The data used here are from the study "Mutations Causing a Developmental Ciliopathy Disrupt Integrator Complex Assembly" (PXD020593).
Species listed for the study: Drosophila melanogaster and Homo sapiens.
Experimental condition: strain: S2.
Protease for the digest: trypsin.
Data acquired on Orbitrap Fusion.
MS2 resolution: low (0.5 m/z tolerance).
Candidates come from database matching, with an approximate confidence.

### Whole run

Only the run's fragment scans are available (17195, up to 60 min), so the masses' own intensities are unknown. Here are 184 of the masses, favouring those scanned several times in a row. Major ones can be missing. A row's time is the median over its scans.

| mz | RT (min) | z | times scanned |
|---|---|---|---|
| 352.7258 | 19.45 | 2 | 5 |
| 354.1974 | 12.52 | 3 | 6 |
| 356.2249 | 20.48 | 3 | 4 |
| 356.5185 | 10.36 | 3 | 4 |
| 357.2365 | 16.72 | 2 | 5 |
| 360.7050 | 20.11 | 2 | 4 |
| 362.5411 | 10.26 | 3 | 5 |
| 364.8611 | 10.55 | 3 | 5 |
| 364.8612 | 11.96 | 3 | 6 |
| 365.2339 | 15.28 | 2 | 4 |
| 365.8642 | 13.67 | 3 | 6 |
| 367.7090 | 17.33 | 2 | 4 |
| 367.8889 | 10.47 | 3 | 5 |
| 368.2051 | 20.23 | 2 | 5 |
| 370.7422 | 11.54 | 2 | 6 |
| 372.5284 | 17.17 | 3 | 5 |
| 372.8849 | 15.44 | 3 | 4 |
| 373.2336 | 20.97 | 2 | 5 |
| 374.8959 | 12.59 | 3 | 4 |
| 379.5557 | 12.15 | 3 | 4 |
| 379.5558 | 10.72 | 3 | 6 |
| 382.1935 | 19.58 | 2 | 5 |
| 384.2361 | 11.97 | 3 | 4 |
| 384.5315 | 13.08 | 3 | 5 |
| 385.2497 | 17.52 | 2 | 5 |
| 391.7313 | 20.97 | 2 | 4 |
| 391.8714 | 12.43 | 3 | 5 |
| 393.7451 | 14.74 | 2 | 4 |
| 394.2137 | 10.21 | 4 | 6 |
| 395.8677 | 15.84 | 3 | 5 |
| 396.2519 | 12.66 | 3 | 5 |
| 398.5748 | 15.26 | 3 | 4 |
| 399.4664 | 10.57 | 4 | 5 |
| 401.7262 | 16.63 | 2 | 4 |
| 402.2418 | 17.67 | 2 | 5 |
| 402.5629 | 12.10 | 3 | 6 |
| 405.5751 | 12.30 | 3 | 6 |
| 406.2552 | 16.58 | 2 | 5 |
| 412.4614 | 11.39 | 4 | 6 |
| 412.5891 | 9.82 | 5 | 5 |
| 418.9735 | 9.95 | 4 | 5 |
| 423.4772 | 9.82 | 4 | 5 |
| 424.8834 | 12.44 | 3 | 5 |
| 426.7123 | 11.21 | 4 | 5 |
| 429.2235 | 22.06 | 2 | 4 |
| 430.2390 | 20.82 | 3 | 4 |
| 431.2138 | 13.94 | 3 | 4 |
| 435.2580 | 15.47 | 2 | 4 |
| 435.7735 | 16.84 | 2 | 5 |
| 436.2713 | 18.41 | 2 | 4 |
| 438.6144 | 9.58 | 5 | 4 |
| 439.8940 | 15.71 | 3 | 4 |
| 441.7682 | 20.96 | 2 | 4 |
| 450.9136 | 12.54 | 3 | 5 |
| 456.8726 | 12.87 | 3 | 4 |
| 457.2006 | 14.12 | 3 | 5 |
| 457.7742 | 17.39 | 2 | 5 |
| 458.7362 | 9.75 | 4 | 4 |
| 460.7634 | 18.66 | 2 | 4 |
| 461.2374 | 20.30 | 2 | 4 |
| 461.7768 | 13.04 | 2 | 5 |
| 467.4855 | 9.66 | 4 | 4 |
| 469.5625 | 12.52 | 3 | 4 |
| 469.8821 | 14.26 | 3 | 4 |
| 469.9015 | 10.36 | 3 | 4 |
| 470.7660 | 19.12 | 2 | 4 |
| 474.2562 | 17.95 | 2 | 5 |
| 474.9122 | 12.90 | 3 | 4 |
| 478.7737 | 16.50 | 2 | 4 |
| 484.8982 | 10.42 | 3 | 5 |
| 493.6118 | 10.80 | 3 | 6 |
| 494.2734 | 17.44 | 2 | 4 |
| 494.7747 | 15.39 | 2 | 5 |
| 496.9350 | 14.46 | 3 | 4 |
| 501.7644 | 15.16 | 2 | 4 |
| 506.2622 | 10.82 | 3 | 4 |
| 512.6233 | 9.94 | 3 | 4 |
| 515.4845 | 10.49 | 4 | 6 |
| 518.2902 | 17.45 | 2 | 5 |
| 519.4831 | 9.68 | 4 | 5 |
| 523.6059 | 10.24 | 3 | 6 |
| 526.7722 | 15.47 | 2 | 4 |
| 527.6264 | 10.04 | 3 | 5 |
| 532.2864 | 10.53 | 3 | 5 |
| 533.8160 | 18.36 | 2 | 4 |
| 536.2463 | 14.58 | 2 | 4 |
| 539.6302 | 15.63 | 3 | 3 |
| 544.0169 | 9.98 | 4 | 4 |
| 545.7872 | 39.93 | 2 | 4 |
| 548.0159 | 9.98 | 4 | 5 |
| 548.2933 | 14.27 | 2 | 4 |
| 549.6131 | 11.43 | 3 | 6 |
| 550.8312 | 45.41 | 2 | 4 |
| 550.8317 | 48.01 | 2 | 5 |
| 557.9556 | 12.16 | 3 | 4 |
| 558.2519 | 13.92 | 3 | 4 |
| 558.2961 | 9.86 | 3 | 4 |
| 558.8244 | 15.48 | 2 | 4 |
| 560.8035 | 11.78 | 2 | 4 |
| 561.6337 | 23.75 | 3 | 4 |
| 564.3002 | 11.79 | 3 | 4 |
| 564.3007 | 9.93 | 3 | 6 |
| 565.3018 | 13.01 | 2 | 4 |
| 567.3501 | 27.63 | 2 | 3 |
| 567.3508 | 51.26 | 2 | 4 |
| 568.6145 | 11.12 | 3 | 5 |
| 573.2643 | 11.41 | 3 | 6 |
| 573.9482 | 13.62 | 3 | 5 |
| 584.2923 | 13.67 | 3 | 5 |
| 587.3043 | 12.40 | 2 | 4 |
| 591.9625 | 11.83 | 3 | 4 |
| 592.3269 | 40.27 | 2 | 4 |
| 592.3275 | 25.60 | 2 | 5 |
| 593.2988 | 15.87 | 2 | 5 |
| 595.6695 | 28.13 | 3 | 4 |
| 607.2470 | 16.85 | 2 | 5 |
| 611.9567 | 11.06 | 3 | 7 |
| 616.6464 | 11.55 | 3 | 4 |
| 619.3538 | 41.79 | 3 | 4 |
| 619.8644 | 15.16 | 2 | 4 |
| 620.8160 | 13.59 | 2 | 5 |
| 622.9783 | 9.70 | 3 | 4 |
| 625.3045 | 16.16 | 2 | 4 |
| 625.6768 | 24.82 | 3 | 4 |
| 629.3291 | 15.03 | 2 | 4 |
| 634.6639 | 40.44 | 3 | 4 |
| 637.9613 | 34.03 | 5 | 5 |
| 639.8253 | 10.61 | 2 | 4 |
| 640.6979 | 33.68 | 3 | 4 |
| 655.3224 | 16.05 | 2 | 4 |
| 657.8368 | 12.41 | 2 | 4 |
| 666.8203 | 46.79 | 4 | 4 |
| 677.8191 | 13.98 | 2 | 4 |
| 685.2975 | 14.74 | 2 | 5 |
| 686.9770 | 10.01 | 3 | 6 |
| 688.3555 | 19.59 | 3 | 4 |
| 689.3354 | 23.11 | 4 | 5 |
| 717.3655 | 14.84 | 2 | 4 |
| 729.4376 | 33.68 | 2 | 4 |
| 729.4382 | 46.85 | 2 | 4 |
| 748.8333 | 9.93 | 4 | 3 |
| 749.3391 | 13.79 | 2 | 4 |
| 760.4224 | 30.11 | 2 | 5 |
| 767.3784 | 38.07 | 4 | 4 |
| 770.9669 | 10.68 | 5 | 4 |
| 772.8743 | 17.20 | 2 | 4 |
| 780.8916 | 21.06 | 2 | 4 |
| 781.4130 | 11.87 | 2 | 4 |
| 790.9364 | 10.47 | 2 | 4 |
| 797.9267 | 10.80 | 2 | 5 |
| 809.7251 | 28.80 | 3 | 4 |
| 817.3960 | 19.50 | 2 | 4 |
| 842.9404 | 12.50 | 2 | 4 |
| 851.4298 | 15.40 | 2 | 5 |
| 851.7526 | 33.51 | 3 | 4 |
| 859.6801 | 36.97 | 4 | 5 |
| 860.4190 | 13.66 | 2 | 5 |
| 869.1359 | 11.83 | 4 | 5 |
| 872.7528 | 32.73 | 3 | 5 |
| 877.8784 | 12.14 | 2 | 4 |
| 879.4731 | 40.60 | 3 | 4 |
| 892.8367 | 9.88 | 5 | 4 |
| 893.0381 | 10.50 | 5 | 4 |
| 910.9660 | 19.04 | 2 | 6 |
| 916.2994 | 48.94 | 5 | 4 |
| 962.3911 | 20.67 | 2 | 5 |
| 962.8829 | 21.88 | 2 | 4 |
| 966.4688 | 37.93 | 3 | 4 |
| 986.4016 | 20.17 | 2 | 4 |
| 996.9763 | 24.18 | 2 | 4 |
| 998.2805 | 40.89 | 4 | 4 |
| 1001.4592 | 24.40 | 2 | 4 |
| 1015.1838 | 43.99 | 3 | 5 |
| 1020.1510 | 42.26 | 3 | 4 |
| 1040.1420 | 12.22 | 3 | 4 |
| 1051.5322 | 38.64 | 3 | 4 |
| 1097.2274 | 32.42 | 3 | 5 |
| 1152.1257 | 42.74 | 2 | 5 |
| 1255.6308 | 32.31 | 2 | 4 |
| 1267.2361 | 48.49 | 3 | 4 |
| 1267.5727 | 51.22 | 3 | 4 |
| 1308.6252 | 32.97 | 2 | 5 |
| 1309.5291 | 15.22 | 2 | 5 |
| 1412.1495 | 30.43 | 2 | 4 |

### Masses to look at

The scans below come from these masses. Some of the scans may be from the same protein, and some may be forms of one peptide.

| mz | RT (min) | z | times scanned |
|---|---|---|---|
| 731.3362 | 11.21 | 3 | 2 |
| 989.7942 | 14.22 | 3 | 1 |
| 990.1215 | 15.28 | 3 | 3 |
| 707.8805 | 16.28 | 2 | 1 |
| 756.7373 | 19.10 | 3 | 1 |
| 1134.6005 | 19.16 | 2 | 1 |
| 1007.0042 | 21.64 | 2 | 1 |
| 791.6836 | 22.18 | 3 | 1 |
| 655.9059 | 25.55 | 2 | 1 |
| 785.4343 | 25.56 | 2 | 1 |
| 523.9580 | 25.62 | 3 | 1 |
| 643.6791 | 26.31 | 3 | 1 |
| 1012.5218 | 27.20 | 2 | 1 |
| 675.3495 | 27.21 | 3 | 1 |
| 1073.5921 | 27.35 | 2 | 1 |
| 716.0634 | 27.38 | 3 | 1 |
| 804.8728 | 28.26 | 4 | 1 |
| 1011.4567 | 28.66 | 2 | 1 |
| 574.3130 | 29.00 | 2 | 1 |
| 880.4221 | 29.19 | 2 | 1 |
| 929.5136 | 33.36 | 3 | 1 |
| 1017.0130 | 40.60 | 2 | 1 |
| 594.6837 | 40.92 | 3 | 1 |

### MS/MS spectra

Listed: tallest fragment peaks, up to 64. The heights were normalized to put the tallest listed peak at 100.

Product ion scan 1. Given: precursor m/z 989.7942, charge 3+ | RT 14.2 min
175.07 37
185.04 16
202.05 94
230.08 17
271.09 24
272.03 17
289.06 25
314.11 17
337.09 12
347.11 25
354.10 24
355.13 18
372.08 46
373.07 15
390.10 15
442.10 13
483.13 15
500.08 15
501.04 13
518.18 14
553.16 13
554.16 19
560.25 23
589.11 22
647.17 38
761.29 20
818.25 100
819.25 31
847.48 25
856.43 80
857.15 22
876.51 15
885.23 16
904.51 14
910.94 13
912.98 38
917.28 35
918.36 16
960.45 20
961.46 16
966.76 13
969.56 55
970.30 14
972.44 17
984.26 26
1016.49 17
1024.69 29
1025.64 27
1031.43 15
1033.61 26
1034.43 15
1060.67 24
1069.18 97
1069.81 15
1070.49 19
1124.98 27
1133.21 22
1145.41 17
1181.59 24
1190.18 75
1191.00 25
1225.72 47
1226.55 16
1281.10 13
Best match: SNSTQANQAQLLHNGGGGSGGNVGNSGGVGDR
How sure: near certain
Peaks accounted for:
ion	m/z
y1	175.07
y3	347.11
y6	560.25
y7	647.17
y8	761.29
y9	818.25
y10	917.28
y11	1031.43
y13	1145.41
y20²⁺	856.43
y21²⁺	912.98
y22²⁺	969.56
y23²⁺	1033.61
y24²⁺	1069.18
y25²⁺	1133.21
y26²⁺	1190.18
y27²⁺	1225.72
b2	202.05
b3	289.06
b4	390.10
b5	518.18
b6	589.11
y12-H2O	1070.49
y20-H2O²⁺	847.48
b2-NH3	185.04
b3-H2O	271.09
b4-H2O	372.08
b5-H2O	500.08
y9 M+1	819.25
y10 M+1	918.36

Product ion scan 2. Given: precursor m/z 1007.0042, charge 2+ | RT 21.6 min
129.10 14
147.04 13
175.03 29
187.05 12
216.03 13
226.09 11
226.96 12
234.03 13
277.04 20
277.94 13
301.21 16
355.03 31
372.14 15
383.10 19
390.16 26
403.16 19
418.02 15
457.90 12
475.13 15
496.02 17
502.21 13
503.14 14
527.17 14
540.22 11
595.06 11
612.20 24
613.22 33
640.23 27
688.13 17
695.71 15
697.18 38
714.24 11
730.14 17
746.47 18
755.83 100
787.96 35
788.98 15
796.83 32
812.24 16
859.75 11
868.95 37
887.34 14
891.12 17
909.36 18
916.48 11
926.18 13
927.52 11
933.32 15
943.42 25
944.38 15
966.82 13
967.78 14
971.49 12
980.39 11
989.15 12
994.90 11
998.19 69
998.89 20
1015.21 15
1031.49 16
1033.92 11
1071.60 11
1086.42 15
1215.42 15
Best match: FELLHGTEAQQQEVLDR
How sure: near certain
Peaks accounted for:
ion	m/z
y1	175.03
y3	403.16
y4	502.21
y7	887.34
y9	1086.42
y10	1215.42
y13²⁺	755.83
y15²⁺	868.95
b2	277.04
b3	390.16
b4	503.14
b5	640.23
b6	697.18
b8	927.52
y5-H2O	613.22
b3-H2O	372.14
b8-H2O	909.36
b9-H2O	980.39
a4	475.13
a5	612.20
precursor-H2O²⁺	998.19

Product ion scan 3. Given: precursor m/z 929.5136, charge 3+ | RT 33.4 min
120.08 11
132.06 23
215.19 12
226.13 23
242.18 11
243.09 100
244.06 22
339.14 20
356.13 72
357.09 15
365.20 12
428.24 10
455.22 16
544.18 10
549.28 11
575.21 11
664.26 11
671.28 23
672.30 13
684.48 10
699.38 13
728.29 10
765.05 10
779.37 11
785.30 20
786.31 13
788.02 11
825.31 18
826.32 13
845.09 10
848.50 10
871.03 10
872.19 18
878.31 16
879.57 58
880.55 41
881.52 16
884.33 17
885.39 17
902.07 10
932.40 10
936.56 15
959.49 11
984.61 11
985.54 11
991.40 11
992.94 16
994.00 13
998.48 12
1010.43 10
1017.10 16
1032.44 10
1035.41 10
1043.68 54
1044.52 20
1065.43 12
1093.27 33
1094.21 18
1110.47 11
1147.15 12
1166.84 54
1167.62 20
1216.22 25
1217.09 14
Best match: NQIVFVTNLPNEYLHKDLVALFAK
How sure: very likely
Peaks accounted for:
ion	m/z
y3	365.20
y5	549.28
y15²⁺	879.57
y17²⁺	992.94
y18²⁺	1043.68
y19²⁺	1093.27
y20²⁺	1166.84
y21²⁺	1216.22
b2	243.09
b3	356.13
b4	455.22
b2-NH3	226.13
b3-NH3	339.14
b7-NH3	785.30
F immonium	120.08
b3 M+1	357.09
b7-NH3 M+1	786.31

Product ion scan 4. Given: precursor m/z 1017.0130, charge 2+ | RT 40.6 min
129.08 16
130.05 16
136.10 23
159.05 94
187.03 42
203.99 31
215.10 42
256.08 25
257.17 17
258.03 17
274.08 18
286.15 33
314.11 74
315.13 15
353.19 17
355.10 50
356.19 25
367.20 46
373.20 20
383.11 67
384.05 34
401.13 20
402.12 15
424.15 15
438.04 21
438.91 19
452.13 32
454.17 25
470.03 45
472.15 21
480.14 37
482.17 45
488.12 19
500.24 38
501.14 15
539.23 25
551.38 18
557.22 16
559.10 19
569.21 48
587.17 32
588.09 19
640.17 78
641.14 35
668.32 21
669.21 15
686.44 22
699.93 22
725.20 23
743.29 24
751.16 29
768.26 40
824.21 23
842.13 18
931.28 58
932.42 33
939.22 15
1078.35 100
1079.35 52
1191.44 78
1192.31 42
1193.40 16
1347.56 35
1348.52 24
Best match: VDVWSVGVIFYQC[Carbamidomethyl]LYGK
How sure: near certain
Peaks accounted for:
ion	m/z
y2	203.99
y3	367.20
y4	480.14
y5	640.17
y6	768.26
y7	931.28
y8	1078.35
y9	1191.44
y11	1347.56
b2	215.10
b3	314.11
b4	500.24
b5	587.17
b7	743.29
y1-H2O	129.08
y1-NH3	130.05
y6-NH3	751.16
b4-H2O	482.17
b5-H2O	569.21
b6-H2O	668.32
b7-H2O	725.20
a2	187.03
a3	286.15
a4	472.15
a5	559.10
Y immonium	136.10
W immonium	159.05
b4 M+1	501.14
y5 M+1	641.14
y7 M+1	932.42
y8 M+1	1079.35
y9 M+1	1192.31
y11 M+1	1348.52

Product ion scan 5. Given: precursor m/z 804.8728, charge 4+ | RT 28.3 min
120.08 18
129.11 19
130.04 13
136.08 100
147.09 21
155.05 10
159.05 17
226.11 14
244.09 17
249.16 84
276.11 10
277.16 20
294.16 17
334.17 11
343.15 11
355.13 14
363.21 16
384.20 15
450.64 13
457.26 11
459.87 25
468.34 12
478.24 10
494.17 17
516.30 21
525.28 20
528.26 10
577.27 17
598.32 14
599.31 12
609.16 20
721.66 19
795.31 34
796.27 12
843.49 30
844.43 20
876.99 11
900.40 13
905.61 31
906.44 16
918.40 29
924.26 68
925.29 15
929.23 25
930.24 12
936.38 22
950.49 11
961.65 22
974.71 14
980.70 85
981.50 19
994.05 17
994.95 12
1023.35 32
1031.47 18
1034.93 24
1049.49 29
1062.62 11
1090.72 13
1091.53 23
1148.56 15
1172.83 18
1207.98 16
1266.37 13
Best match: LYGPAWLAYGHSFANENEHEQAMAAYFK picked at isotope +1
How sure: near certain
Peaks accounted for:
ion	m/z
y1	147.09
y2	294.16
y3	457.26
y4	528.26
y10²⁺	598.32
y15²⁺	876.99
y16²⁺	950.49
y17²⁺	994.05
y18²⁺	1062.62
y20²⁺	1172.83
y22³⁺	843.49
y23³⁺	905.61
y25³⁺	961.65
y26³⁺	980.70
y27³⁺	1034.93
b2	277.16
b3	334.17
y1-H2O	129.11
y2-H2O	276.11
a2	249.16
y24³⁺ or y8	929.23
y21²⁺ or b21²⁺	1207.98
F immonium	120.08
Y immonium	136.08
W immonium	159.05

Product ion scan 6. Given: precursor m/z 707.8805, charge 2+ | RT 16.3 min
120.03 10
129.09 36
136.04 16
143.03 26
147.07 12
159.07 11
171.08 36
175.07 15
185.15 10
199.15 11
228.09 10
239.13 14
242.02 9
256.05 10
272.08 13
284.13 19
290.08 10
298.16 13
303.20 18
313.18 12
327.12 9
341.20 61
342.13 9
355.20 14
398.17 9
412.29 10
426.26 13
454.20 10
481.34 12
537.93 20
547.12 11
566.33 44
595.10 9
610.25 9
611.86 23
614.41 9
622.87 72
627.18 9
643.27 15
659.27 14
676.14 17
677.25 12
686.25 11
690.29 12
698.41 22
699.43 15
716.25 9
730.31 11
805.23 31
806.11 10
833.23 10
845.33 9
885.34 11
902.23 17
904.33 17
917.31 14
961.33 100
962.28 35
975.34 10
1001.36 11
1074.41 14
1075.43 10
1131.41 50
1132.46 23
Best match: AVIGIGVEEEDRK
How sure: near certain
Peaks accounted for:
ion	m/z
y1	147.07
y2	303.20
y4	547.12
y5	676.14
y6	805.23
y7	904.33
y8	961.33
y8²⁺	481.34
y9	1074.41
y10	1131.41
y10²⁺	566.33
y11²⁺	622.87
b2	171.08
b3	284.13
b4	341.20
b5	454.20
b7	610.25
y1-H2O	129.09
a2	143.03
a3	256.05
a4	313.18
a5	426.26
y6 M+1	806.11
y8 M+1	962.28
y9 M+1	1075.43
y10 M+1	1132.46

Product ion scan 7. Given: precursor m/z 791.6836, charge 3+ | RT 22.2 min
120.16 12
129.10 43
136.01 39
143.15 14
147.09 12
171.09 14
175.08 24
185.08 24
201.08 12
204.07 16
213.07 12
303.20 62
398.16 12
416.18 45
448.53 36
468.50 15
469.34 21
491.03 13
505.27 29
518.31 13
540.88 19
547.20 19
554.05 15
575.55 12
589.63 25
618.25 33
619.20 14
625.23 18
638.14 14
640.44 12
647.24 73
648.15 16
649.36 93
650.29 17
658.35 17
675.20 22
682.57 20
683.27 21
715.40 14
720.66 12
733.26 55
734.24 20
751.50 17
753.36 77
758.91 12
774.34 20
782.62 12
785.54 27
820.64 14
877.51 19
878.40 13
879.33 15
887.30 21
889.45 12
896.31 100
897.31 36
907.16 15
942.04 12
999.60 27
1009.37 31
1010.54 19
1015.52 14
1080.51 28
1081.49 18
Best match: DPYDKDDEEADAIYDSIDKR
How sure: near certain
Peaks accounted for:
ion	m/z
y1	175.08
y2	303.20
y5	618.25
y6	733.26
y7	896.31
y8	1009.37
y8²⁺	505.27
y9	1080.51
y9²⁺	540.88
y16²⁺	942.04
y17²⁺	999.60
y19³⁺	753.36
b2	213.07
b4	491.03
b9²⁺	554.05
b10²⁺	589.63
b11²⁺	647.24
y7-NH3	879.33
b11-H2O²⁺	638.14
a2	185.08
y14²⁺ or b14²⁺	820.64
Y immonium	136.01
y7 M+1	897.31
y8 M+1	1010.54
y9 M+1	1081.49

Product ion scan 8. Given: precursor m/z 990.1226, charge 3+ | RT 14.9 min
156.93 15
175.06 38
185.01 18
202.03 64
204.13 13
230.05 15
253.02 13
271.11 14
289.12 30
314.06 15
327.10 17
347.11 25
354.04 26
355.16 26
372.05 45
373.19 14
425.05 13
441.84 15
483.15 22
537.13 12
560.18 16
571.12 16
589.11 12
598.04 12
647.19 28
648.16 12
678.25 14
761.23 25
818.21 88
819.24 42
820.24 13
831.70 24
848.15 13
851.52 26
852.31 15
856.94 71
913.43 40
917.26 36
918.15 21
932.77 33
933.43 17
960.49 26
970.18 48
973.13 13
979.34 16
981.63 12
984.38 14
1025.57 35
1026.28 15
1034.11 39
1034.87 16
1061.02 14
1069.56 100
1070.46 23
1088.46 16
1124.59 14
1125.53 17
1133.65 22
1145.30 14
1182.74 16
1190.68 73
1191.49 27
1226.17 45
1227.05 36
Against scan 1, the neutral mass is about 0.99 Da heavier. Shared peaks include that scan's y8, y9, y10, y21²⁺, y23²⁺, y24²⁺, y25²⁺ and y27²⁺.
Best match: SNSTQANQAQLLHN[Deamidated]GGGGSGGNVGNSGGVGDR
How sure: very likely
Peaks accounted for:
ion	m/z
y1	175.06
y3	347.11
y6	560.18
y7	647.19
y8	761.23
y9	818.21
y10	917.26
y12	1088.46
y20²⁺	856.94
y21²⁺	913.43
y22²⁺	970.18
y23²⁺	1034.11
y24²⁺	1069.56
y25²⁺	1133.65
y26²⁺	1190.68
y27²⁺	1226.17
b2	202.03
b3	289.12
b6	589.11
b22²⁺	1026.28
y25-H2O²⁺	1124.59
b2-NH3	185.01
b3-H2O	271.11
b4-H2O	372.05
b6-H2O	571.12
b21-H2O²⁺	960.49
precursor-H2O³⁺	984.38
b4-H2O M+1	373.19
y7 M+1	648.16
y9 M+1	819.24
y10 M+1	918.15

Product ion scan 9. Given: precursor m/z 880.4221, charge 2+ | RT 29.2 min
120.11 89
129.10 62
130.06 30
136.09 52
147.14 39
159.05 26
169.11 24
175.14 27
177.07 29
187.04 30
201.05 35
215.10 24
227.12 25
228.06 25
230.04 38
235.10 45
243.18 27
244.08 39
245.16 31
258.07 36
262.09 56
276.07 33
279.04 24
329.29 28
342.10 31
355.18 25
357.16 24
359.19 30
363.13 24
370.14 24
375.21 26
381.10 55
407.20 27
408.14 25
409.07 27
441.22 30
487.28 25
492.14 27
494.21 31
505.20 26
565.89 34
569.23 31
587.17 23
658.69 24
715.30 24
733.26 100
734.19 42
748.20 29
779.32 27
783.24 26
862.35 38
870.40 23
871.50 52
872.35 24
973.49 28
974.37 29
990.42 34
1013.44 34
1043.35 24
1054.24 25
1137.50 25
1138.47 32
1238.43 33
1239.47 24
Best match: GFGFITFQEPC[Carbamidomethyl]TVEK
How sure: near certain
Peaks accounted for:
ion	m/z
y1	147.14
y2	276.07
y3	375.21
y6	733.26
y7	862.35
y8	990.42
y9	1137.50
y9²⁺	569.23
y10	1238.43
b3	262.09
b4	409.07
y1-H2O	129.10
y3-H2O	357.16
y6-H2O	715.30
b2-H2O	187.04
b3-H2O	244.08
a2	177.07
a4	381.10
a5	494.21
a8	870.40
precursor-H2O²⁺	871.50
F immonium	120.11
y6 M+1	734.19
y10 M+1	1239.47

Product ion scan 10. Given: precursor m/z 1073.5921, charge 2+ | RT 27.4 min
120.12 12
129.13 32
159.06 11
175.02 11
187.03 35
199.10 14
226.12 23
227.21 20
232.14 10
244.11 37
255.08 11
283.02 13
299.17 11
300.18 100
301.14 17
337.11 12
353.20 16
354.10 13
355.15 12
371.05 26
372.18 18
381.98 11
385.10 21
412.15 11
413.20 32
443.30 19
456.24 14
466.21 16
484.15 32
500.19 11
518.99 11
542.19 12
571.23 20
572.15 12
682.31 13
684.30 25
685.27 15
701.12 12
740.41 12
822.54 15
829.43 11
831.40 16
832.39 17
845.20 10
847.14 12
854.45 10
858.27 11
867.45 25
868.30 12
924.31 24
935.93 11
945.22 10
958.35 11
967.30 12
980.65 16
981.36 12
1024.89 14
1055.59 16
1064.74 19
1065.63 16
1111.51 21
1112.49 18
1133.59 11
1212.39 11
Best match: SVLIAFDTSTGAEAVLQAKPK
How sure: near certain
Peaks accounted for:
ion	m/z
y2	244.11
y4	443.30
y5	571.23
y6	684.30
y8	854.45
y11	1111.51
y17²⁺	867.45
y19²⁺	980.65
b2	187.03
b3	300.18
b4	413.20
b5	484.15
y1-H2O	129.13
y2-H2O	226.12
b5-H2O	466.21
b8-H2O	829.43
a2	159.06
a4	385.10
a5	456.24
precursor-H2O²⁺	1064.74
F immonium	120.12
y11 M+1	1112.49

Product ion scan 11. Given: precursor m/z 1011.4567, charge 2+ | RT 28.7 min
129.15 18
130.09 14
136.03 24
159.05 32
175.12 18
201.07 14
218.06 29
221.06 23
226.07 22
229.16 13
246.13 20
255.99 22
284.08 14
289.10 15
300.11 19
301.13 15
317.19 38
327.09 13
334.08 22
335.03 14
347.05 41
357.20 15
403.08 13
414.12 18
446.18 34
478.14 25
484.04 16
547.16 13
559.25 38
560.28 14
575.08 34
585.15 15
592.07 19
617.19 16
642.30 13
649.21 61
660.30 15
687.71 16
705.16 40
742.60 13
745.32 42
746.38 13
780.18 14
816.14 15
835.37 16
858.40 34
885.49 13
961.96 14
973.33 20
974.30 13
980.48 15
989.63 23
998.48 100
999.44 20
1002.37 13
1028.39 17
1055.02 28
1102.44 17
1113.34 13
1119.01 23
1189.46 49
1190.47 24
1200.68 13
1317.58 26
Best match: GC[Carbamidomethyl]EMNIQSEDLWLEAAR
How sure: near certain
Peaks accounted for:
ion	m/z
y1	175.12
y2	246.13
y3	317.19
y4	446.18
y5	559.25
y6	745.32
y7	858.40
y8	973.33
y9	1102.44
y10	1189.46
y11	1317.58
b2	218.06
b3	347.05
b4	478.14
b5	592.07
b6	705.16
y3-NH3	300.11
b5-NH3	575.08
precursor-H2O²⁺	1002.37
W immonium	159.05
y5 M+1	560.28
y6 M+1	746.38
y8 M+1	974.30
y10 M+1	1190.47

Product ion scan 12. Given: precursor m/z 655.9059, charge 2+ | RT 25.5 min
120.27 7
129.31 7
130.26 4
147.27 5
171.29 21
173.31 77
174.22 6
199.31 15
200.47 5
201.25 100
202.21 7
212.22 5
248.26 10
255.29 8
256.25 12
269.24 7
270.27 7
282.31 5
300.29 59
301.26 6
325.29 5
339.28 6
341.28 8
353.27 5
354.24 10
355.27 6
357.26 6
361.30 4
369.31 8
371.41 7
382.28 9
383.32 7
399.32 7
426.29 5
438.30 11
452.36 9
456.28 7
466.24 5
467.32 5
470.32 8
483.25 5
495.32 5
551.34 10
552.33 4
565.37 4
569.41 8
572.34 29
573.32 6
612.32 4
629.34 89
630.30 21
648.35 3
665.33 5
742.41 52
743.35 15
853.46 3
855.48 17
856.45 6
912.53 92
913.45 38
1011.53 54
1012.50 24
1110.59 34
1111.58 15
Best match: TVVVGLIGPNITK
How sure: near certain
Peaks accounted for:
ion	m/z
y1	147.27
y2	248.26
y3	361.30
y5	572.34
y6	629.34
y7	742.41
y8	855.48
y9	912.53
y10	1011.53
y11	1110.59
b2	201.25
b3	300.29
b4	399.32
b5	456.28
b6	569.41
y6-NH3	612.32
b3-H2O	282.31
b5-H2O	438.30
b6-H2O	551.34
a2	173.31
b6-H2O M+1	552.33
y5 M+1	573.32
y6 M+1	630.30
y7 M+1	743.35
y8 M+1	856.45
y9 M+1	913.45
y10 M+1	1012.50
y11 M+1	1111.58

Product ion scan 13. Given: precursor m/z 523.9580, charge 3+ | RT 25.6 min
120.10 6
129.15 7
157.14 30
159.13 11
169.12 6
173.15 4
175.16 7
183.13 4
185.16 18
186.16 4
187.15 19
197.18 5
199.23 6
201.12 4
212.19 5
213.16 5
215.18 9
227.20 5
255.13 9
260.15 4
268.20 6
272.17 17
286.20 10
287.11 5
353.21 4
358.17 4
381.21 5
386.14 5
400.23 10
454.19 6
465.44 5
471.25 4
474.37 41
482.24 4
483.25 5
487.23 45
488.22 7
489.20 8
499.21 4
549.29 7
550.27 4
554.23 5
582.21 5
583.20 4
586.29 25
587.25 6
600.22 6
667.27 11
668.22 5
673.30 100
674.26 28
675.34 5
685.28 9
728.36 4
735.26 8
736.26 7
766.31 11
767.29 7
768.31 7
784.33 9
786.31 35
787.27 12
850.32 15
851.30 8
Best match: ALTLGDNVLSVSQPR
How sure: near certain
Peaks accounted for:
ion	m/z
y1	175.16
y2	272.17
y3	400.23
y4	487.23
y6	673.30
y7	786.31
b2	185.16
b3	286.20
b7	685.28
b8	784.33
y2-NH3	255.13
b3-H2O	268.20
b4-H2O	381.21
b7-H2O	667.27
a2	157.14
y4 M+1	488.22
b7-H2O M+1	668.22
y6 M+1	674.26
y7 M+1	787.27

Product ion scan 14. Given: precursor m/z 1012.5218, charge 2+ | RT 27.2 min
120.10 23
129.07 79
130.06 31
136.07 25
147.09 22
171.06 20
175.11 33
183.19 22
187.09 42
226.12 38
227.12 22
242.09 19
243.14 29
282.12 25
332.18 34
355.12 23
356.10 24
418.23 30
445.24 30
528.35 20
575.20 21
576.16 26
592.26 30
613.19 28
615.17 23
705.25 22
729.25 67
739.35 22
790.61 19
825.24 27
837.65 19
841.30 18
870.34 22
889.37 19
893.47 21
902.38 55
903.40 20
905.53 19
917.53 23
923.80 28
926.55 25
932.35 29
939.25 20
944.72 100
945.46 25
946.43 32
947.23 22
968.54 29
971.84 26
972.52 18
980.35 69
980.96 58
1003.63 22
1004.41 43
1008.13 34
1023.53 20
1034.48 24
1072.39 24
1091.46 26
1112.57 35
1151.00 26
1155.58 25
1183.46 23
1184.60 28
Best match: KVFNDSGEIESIIM[Oxidation]LGQK
How sure: very likely
Peaks accounted for:
ion	m/z
y1	147.09
y3	332.18
y4	445.24
y5	592.26
y6	705.25
y8	905.53
y9	1034.48
b14²⁺	790.61
y1-H2O	129.07
y5-NH3	575.20
b9-H2O	972.52
a5	576.16
precursor-H2O²⁺	1003.63
precursor-NH3²⁺	1004.41
F immonium	120.10

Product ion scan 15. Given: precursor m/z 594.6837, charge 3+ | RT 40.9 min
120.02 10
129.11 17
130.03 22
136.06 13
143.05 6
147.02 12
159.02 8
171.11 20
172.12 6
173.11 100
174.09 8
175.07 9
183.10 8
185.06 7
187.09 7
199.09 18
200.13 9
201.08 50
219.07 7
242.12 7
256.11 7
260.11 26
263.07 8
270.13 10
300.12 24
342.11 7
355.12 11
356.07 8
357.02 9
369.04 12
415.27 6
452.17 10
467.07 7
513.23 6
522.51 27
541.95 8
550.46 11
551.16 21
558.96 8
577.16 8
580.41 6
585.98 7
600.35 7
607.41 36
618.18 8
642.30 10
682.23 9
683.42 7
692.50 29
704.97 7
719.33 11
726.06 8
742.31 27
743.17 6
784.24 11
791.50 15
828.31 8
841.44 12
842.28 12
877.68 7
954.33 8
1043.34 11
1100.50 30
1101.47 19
Compared with scan 12, this peptide measures about 471.23 Da heavier. Shared peaks include scan 12's b2, b3 and y1. Moved by the same mass: scan 12's y2 to 719.33 (y6 here), y6 to 1100.50 (y10 here).
Best match: TVVVGLIGPNITKDDLK
How sure: near certain
Peaks accounted for:
ion	m/z
y1	147.02
y2	260.11
y5	618.18
y6	719.33
y9²⁺	522.51
y10	1100.50
y11²⁺	607.41
y13²⁺	692.50
y14²⁺	742.31
y15²⁺	791.50
y16²⁺	841.44
b2	201.08
b3	300.12
b7	682.23
y1-H2O	129.11
y1-NH3	130.03
y2-H2O	242.12
y5-H2O	600.35
y9-H2O²⁺	513.23
b2-H2O	183.10
a2	173.11
y10²⁺ or b6-H2O	551.16
y10 M+1	1101.47

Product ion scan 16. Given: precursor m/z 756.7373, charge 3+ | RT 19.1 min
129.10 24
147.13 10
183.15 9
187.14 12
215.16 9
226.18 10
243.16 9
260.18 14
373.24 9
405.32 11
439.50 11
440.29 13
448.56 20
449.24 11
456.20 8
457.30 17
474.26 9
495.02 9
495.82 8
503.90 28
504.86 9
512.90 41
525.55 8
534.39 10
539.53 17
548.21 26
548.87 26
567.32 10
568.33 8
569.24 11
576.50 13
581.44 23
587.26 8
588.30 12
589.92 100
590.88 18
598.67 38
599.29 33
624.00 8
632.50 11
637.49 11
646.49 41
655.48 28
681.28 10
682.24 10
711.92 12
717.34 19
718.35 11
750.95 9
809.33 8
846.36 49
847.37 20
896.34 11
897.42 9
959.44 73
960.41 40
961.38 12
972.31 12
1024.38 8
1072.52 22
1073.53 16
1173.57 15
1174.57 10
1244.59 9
Best match: KPFGHNQSQATILEENTILK
How sure: near certain
Peaks accounted for:
ion	m/z
y1	147.13
y2	260.18
y3	373.24
y4	474.26
y5	588.30
y6	717.34
y7	846.36
y8	959.44
y9	1072.52
y10	1173.57
y10²⁺	587.26
y11	1244.59
b2	226.18
b5	567.32
b6	681.28
b7	809.33
b7²⁺	405.32
b8	896.34
b8²⁺	448.56
b9	1024.38
b9²⁺	512.90
b10²⁺	548.21
b11²⁺	598.67
b12²⁺	655.48
b13²⁺	711.92
y4-H2O	456.20
b11-H2O²⁺	589.92
b12-H2O²⁺	646.49
b3²⁺ or y3²⁺	187.14
precursor-H2O³⁺	750.95
y6 M+1	718.35
y7 M+1	847.37
y8 M+1	960.41
y9 M+1	1073.53
y10 M+1	1174.57

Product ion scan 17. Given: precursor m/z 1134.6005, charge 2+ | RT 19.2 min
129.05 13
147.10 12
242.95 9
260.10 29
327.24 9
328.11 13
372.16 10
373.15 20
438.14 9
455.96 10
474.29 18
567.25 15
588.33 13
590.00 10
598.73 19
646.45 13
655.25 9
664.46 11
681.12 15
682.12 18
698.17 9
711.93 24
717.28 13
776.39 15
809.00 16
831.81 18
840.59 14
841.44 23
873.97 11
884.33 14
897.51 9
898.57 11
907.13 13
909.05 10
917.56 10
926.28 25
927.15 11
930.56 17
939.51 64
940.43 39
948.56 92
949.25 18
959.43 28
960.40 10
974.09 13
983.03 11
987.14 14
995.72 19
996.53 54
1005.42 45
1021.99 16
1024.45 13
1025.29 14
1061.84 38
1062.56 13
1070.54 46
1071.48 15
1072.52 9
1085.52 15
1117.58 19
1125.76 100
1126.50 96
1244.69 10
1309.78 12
Same neutral mass as scan 16, in a different charge state and at about the same time. Recurring here: scan 16's y1, y2, y4, y5, y6, y8, y9 and y11.
Best match: KPFGHNQSQATILEENTILK
How sure: near certain
Peaks accounted for:
ion	m/z
y1	147.10
y2	260.10
y4	474.29
y5	588.33
y6	717.28
y8	959.43
y9	1072.52
y11	1244.69
y18²⁺	1021.99
y19²⁺	1070.54
b5	567.25
b6	681.12
b9	1024.45
b11²⁺	598.73
b13²⁺	711.93
b18²⁺	1005.42
y1-H2O	129.05
b3 or y3	373.15
y17-H2O²⁺ or b17-H2O²⁺	939.51
y17²⁺ or b17²⁺	948.56
precursor-H2O²⁺	1125.76
precursor-NH3²⁺	1126.50
y8 M+1	960.40

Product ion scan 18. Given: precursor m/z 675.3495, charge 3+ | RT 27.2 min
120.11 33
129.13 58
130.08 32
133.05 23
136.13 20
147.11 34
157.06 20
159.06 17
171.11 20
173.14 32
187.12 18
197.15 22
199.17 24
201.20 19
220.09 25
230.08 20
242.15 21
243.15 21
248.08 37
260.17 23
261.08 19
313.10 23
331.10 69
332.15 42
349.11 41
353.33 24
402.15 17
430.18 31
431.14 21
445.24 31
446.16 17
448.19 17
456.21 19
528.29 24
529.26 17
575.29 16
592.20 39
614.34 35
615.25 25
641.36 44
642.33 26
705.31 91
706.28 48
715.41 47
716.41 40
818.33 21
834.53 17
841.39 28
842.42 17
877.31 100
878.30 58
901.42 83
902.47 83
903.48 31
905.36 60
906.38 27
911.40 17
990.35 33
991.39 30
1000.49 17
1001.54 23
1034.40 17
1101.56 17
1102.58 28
The same neutral mass as scan 14, in a different charge state and at about the same time. Recurring here: that scan's y1, y3, y4, y5, y6, y8 and y9.
Best match: KVFNDSGEIESIIM[Oxidation]LGQK
How sure: near certain
Peaks accounted for:
ion	m/z
y1	147.11
y3	332.15
y4	445.24
y5	592.20
y6	705.31
y6²⁺	353.33
y7	818.33
y8	905.36
y9	1034.40
b8	877.31
b9	990.35
y5-NH3	575.29
F immonium	120.11
y6 M+1	706.28
b8 M+1	878.30
y8 M+1	906.38

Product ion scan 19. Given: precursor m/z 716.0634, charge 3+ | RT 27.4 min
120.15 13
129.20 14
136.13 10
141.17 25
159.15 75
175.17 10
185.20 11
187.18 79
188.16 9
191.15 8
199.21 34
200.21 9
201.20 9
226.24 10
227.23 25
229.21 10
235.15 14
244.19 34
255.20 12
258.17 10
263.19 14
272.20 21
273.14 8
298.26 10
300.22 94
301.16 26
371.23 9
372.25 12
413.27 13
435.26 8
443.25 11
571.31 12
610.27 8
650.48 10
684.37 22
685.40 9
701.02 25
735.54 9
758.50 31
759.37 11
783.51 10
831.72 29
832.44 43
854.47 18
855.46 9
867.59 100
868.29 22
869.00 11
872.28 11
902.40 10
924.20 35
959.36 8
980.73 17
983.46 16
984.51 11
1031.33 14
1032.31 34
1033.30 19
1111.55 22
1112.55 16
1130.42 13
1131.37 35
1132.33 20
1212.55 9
Same neutral mass as scan 10, at another charge and at about the same time. Shared peaks include scan 10's y2, y4, y5, y6, y8, y11, y17²⁺ and y19²⁺.
Best match: SVLIAFDTSTGAEAVLQAKPK
How sure: near certain
Peaks accounted for:
ion	m/z
y2	244.19
y3	372.25
y4	443.25
y5	571.31
y6	684.37
y7	783.51
y8	854.47
y9	983.46
y11	1111.55
y12	1212.55
y13²⁺	650.48
y14²⁺	701.02
y15²⁺	758.50
y17²⁺	867.59
y18²⁺	924.20
y19²⁺	980.73
b2	187.18
b3	300.22
b4	413.27
a2	159.15
a3	272.20
F immonium	120.15
y6 M+1	685.40
y8 M+1	855.46
y9 M+1	984.51
y11 M+1	1112.55

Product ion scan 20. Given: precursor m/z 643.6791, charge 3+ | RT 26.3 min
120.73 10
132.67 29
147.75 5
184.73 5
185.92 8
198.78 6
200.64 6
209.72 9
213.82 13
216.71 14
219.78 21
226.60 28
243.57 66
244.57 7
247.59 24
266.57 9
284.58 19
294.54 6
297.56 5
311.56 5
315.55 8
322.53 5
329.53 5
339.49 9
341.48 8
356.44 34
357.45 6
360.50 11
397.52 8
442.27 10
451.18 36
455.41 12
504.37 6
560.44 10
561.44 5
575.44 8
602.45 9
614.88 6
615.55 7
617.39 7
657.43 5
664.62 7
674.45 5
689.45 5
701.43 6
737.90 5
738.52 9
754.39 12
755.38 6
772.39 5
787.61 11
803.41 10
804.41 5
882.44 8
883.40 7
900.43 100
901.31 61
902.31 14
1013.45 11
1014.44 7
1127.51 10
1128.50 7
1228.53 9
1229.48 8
Compared with scan 3, this peptide measures about 857.50 Da lighter. Recurring here: that scan's b3 and b4. Shifted by that mass, divided by the ion's charge: scan 3's y15²⁺ to 451.18 (y7²⁺ here), y18²⁺ to 614.88 (y10²⁺ here), y19²⁺ to 664.62 (y11²⁺ here), y20²⁺ to 737.90 (y12²⁺ here), y21²⁺ to 787.61 (y13²⁺ here).
Best match: NQIVFVTNLPNEYLHK
How sure: near certain
Peaks accounted for:
ion	m/z
y3	397.52
y4	560.44
y5	689.45
y6	803.41
y7	900.43
y7²⁺	451.18
y8	1013.45
y9	1127.51
y10	1228.53
y10²⁺	614.88
y11²⁺	664.62
y12²⁺	737.90
y13²⁺	787.61
b3	356.44
b4	455.41
b5	602.45
b6	701.43
b3 M+1	357.45
y6 M+1	804.41
y7 M+1	901.31
y8 M+1	1014.44
y9 M+1	1128.50
y10 M+1	1229.48

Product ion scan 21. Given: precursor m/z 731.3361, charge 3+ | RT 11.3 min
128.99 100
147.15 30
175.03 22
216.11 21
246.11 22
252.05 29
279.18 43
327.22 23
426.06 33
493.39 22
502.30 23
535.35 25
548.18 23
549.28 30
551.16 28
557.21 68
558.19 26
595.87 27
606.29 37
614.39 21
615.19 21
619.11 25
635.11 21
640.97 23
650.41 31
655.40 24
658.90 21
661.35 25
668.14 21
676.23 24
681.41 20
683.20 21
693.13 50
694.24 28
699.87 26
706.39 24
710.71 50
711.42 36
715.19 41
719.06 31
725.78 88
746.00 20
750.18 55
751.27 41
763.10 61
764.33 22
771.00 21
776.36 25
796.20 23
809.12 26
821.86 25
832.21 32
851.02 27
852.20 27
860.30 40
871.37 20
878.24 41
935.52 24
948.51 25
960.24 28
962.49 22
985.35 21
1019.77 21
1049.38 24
Best match: LGGSAGSGVGAGGAGSGGGGAGSGSGSGGGK
How sure: very likely
Peaks accounted for:
ion	m/z
y1	147.15
y7	549.28
y8	606.29
y9	693.13
y10	750.18
y12	878.24
y13	935.52
y15	1049.38
y19²⁺	661.35
y24²⁺	832.21
b12	871.37
y1-H2O	128.99
y9-NH3	676.23
y9 M+1	694.24

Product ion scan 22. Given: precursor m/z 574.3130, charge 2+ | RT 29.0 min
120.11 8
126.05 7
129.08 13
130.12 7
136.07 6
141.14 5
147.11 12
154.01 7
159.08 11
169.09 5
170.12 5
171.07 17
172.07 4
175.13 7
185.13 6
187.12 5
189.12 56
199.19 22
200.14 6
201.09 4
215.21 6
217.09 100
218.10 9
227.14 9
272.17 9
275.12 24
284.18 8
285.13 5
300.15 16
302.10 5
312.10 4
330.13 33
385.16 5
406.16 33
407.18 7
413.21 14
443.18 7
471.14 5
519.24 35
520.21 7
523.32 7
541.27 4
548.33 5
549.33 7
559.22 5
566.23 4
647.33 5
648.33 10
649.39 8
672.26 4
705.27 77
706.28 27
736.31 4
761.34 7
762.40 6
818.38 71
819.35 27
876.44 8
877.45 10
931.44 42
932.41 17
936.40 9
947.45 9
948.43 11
Best match: SEILWLMGAK
How sure: near certain
Peaks accounted for:
ion	m/z
y1	147.11
y2	218.10
y3	275.12
y4	406.16
y5	519.24
y6	705.27
y7	818.38
y8	931.44
b2	217.09
b3	330.13
b4	443.18
y1-H2O	129.08
b3-H2O	312.10
a2	189.12
a3	302.10
W immonium	159.08
y4 M+1	407.18
y5 M+1	520.21
y6 M+1	706.28
y7 M+1	819.35
y8 M+1	932.41

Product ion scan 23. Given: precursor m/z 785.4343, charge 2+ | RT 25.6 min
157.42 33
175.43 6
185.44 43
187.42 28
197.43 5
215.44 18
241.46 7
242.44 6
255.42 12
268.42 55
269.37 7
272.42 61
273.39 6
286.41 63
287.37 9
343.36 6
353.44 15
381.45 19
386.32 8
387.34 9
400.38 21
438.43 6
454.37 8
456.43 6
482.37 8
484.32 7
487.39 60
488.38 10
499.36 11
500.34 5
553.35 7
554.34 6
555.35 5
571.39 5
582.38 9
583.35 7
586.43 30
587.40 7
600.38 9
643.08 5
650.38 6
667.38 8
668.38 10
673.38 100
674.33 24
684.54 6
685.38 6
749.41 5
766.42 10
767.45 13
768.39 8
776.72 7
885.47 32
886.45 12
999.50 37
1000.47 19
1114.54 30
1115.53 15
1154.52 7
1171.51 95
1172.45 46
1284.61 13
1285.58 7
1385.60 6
The same neutral mass as scan 13, at another charge and at about the same time. Recurring here: scan 13's b2, b3, b7, y2, y3, y4 and y6.
Best match: ALTLGDNVLSVSQPR
How sure: near certain
Peaks accounted for:
ion	m/z
y2	272.42
y3	400.38
y4	487.39
y5	586.43
y6	673.38
y8	885.47
y9	999.50
y10	1114.54
y11	1171.51
y12	1284.61
y12²⁺	643.08
y13	1385.60
b2	185.44
b3	286.41
b5	456.43
b6	571.39
b7	685.38
y11-NH3	1154.52
y13-H2O²⁺	684.54
b3-H2O	268.42
b4-H2O	381.45
b5-H2O	438.43
b6-H2O	553.35
b7-H2O	667.38
b7-NH3	668.38
b8-H2O	766.42
b8-NH3	767.45
a2	157.42
precursor-H2O²⁺	776.72
y4 M+1	488.38
y5 M+1	587.40
y6 M+1	674.33
b8-NH3 M+1	768.39
y8 M+1	886.45
y9 M+1	1000.47
y10 M+1	1115.53
y11 M+1	1172.45
y12 M+1	1285.58

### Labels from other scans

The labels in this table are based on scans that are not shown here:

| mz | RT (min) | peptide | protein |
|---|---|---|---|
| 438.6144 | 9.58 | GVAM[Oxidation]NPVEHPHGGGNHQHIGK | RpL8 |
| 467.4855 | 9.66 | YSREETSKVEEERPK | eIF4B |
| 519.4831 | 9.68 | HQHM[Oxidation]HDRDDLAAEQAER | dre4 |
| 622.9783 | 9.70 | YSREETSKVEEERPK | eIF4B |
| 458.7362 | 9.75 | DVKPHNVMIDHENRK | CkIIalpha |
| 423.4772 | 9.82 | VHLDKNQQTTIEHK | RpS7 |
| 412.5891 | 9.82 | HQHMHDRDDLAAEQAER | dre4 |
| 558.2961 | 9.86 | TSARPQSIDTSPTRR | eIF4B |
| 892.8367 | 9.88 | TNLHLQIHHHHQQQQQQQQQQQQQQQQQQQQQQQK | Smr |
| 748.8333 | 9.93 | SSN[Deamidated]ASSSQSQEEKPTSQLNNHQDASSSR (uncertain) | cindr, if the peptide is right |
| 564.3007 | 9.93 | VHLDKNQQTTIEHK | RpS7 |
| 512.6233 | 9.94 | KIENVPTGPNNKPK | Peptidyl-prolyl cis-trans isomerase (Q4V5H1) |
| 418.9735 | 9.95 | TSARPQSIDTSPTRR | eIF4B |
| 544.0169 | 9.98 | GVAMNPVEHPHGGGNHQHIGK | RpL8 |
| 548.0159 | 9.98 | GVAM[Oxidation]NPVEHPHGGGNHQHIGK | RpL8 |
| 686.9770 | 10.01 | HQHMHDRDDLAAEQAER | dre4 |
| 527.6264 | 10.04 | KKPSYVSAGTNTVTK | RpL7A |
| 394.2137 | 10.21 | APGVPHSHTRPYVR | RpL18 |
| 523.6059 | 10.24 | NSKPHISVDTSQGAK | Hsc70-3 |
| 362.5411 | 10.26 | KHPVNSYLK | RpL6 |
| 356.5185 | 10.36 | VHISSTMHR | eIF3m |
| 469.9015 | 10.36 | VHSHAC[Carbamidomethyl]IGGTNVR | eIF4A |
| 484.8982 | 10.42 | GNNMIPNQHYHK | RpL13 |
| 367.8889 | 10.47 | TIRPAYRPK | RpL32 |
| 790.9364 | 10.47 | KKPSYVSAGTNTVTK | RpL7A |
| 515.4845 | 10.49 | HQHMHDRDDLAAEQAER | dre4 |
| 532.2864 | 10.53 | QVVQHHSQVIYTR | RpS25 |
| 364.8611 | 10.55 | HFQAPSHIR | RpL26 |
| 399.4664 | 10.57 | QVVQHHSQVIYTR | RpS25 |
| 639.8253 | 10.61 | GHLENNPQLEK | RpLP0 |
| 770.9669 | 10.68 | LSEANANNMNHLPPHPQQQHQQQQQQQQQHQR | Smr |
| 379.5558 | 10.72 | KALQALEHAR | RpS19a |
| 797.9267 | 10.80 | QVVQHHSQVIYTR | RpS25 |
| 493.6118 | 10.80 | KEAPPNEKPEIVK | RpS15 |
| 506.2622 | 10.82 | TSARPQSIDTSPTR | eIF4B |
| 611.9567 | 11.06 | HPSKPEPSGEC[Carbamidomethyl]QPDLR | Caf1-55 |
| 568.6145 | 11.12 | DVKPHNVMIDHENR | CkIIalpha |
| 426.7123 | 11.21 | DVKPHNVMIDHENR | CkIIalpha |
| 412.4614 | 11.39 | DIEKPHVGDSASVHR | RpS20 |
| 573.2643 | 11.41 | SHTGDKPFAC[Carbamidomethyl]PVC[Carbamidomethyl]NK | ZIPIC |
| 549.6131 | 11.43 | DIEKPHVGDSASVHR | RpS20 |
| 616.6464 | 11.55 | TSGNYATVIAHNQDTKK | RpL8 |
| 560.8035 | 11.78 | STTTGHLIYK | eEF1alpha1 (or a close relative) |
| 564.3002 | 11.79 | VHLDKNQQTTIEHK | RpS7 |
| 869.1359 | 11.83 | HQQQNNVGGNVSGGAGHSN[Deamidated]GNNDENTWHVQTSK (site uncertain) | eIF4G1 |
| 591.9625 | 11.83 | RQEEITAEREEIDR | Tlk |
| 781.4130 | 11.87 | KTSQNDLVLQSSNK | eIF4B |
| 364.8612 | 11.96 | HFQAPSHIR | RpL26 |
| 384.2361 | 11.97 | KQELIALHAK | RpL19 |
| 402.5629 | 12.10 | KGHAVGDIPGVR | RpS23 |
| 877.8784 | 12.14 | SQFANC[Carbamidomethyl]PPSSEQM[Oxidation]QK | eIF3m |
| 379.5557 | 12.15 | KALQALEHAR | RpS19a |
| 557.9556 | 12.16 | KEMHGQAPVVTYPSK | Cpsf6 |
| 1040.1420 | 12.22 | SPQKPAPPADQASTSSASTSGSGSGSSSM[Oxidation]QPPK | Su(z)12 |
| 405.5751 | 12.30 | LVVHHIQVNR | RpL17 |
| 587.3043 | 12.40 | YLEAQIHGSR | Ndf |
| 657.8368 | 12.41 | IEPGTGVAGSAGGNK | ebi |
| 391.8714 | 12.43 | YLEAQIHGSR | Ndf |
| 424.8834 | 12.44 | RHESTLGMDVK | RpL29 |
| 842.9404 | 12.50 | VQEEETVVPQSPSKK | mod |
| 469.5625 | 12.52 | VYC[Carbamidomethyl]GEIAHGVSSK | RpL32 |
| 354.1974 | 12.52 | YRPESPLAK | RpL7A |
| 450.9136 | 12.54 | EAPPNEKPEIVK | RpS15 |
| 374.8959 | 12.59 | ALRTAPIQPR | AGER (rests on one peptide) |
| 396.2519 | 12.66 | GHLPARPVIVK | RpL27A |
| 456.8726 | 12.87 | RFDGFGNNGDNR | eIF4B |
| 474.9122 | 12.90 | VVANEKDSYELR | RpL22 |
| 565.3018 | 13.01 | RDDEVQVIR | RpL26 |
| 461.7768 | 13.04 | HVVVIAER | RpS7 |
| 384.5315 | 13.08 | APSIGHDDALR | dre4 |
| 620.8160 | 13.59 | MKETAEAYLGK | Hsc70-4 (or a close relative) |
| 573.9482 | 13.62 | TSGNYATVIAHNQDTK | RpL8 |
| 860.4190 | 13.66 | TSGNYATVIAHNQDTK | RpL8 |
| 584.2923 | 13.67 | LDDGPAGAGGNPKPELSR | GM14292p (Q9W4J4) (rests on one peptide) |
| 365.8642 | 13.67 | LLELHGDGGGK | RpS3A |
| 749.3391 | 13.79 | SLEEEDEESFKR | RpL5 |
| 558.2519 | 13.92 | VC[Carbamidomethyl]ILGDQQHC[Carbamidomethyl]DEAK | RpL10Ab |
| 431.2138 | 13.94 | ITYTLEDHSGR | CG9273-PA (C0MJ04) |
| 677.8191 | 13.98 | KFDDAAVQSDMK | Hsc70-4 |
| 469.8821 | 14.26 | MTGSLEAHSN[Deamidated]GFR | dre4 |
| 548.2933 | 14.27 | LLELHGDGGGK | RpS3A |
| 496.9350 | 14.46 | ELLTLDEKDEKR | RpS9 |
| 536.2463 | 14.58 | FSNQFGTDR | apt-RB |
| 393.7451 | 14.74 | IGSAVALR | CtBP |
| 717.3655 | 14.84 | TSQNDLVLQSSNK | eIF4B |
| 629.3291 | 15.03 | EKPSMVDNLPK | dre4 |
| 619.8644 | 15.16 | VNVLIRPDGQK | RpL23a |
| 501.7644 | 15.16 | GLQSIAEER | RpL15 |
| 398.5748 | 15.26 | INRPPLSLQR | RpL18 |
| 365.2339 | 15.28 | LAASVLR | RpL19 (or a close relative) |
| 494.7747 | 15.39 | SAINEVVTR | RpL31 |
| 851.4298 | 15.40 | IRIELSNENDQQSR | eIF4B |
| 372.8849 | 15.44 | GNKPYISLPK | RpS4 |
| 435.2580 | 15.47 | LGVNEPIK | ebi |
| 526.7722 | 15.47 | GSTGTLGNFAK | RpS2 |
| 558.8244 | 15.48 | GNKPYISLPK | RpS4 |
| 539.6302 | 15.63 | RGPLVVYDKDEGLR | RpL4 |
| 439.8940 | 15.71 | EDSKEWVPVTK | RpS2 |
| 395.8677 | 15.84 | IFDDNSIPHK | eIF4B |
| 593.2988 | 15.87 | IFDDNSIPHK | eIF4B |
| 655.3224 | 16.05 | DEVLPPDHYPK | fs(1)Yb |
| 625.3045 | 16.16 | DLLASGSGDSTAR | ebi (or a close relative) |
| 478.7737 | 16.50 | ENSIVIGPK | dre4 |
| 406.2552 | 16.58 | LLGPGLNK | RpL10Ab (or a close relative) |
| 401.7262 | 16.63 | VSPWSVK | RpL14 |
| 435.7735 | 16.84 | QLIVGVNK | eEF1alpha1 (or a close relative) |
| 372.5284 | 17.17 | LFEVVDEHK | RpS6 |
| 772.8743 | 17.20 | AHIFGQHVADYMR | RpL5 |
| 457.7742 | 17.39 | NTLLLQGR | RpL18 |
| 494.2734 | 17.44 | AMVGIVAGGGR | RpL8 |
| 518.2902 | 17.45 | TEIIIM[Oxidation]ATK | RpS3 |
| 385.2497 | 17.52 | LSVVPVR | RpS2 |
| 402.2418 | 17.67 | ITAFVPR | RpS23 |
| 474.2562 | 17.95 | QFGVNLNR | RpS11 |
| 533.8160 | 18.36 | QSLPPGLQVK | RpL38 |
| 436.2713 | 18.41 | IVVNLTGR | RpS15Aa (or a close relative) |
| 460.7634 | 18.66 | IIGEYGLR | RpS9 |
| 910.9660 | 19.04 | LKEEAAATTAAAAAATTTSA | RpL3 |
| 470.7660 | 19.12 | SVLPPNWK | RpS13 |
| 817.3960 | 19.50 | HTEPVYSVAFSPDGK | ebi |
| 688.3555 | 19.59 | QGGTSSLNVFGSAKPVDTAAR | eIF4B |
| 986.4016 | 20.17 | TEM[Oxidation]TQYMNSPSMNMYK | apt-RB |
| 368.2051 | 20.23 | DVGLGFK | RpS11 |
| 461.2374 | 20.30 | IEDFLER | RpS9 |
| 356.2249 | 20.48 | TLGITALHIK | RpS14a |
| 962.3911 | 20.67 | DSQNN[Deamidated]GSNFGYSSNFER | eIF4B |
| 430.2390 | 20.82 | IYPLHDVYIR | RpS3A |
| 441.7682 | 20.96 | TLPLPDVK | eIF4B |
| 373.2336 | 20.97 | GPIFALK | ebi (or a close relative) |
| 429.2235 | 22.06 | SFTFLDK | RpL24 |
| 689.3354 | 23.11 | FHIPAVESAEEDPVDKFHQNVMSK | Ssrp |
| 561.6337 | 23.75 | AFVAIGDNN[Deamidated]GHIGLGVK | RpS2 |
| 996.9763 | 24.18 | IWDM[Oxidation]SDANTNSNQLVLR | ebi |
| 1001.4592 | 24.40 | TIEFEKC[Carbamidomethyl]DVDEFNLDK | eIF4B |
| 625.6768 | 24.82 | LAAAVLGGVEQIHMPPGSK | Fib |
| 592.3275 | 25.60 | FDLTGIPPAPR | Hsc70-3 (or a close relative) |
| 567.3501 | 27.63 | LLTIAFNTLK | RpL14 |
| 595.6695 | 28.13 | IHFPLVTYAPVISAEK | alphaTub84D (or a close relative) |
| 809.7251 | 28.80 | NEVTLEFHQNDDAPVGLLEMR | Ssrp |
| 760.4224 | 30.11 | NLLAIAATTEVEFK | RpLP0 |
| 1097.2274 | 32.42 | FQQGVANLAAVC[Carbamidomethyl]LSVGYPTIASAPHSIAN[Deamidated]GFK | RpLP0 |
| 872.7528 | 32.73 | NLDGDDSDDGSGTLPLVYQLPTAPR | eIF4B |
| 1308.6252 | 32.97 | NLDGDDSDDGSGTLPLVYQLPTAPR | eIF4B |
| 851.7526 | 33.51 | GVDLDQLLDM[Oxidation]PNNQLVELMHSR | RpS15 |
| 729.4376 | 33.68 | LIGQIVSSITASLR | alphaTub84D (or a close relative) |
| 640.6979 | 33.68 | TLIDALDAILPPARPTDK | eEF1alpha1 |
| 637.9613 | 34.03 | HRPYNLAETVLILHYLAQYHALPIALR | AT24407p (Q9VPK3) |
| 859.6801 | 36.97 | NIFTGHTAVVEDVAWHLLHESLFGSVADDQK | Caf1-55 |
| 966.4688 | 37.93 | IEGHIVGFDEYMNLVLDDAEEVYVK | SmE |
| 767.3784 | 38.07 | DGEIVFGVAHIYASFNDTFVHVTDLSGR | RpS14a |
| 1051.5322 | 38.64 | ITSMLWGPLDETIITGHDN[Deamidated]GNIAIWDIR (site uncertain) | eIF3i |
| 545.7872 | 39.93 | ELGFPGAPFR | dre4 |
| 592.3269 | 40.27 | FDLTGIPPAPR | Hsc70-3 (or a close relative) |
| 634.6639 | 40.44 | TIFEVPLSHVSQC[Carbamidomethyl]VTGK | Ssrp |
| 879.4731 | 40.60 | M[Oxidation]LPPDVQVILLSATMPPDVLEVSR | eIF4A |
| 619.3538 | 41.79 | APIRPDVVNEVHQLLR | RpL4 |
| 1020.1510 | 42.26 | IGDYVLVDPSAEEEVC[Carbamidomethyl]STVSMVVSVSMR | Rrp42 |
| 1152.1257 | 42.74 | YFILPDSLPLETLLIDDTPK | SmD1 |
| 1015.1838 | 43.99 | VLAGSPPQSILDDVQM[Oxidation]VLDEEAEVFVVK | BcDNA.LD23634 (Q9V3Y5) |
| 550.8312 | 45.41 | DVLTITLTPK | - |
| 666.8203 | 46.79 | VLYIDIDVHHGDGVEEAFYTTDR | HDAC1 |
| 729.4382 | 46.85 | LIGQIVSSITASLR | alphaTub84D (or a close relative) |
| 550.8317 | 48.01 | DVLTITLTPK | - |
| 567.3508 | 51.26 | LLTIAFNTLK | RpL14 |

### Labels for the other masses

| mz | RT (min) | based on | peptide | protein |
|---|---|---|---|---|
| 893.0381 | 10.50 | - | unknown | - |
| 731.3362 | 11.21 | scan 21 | LGGSAGSGVGAGGAGSGGGGAGSGSGSGGGK | Tlk |
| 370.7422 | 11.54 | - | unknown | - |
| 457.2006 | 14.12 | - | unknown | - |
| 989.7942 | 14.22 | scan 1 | SNSTQANQAQLLHNGGGGSGGNVGNSGGVGDR | Tlk |
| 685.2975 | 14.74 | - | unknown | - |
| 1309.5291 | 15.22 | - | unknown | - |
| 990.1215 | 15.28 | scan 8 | SNSTQANQAQLLHN[Deamidated]GGGGSGGNVGNSGGVGDR | Tlk |
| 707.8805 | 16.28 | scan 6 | AVIGIGVEEEDRK | Prp6 |
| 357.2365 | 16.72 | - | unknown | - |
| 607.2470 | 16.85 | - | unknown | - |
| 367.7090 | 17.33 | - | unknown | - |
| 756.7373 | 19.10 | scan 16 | KPFGHNQSQATILEENTILK | Tlk |
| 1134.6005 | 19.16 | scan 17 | KPFGHNQSQATILEENTILK | Tlk |
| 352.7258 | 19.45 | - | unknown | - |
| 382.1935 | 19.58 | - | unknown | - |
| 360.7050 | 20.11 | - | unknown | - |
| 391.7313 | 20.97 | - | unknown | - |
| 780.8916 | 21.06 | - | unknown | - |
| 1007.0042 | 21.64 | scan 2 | FELLHGTEAQQQEVLDR | Prp6 |
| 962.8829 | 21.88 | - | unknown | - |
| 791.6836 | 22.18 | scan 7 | DPYDKDDEEADAIYDSIDKR | Prp6 |
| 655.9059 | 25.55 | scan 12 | TVVVGLIGPNITK | mod |
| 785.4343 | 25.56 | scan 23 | ALTLGDNVLSVSQPR | mod |
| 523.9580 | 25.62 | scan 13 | ALTLGDNVLSVSQPR | mod |
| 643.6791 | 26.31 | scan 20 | NQIVFVTNLPNEYLHK | mod |
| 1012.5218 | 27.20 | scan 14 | KVFNDSGEIESIIM[Oxidation]LGQK | mod |
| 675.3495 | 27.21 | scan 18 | KVFNDSGEIESIIM[Oxidation]LGQK | mod |
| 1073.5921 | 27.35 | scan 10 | SVLIAFDTSTGAEAVLQAKPK | mod |
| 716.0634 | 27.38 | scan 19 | SVLIAFDTSTGAEAVLQAKPK | mod |
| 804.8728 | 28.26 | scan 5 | LYGPAWLAYGHSFANENEHEQAMAAYFK picked at isotope +1 | Cdc16 |
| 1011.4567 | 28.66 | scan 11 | GC[Carbamidomethyl]EMNIQSEDLWLEAAR | Prp6 |
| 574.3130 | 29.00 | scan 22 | SEILWLMGAK | Prp6 |
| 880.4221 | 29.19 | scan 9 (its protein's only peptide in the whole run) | GFGFITFQEPC[Carbamidomethyl]TVEK | msi (rests on one peptide) |
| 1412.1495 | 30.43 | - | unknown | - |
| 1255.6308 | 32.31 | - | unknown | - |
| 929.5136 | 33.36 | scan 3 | NQIVFVTNLPNEYLHKDLVALFAK | mod |
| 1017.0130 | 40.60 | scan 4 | VDVWSVGVIFYQC[Carbamidomethyl]LYGK | Tlk |
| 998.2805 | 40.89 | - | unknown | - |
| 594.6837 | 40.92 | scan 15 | TVVVGLIGPNITKDDLK | mod |
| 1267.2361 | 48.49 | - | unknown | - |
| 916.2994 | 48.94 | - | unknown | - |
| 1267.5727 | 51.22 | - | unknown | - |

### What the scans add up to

- Scans 1, 4, 8, 16, 17 and 21: 4 peptides of non-specific serine/threonine protein kinase (Tlk, B7Z126). These scans cover residues 511-541, 1019-1050 and 1350-1386 of its 1489 residues.
- Scans 2, 6, 7, 11 and 22: 5 peptides of Pre-mRNA-processing factor 6 (Prp6, Q9VVU6). These scans cover residues 96-115, 325-341, 518-530, 597-606 and 874-890 of its 931 residues.
- Scans 3, 10, 12, 13, 14, 15, 18, 19, 20 and 23: 7 peptides of DNA-binding protein modulo (mod, P13469). These scans cover residues 174-197, 215-250, 259-275 and 438-455 of its 542 residues.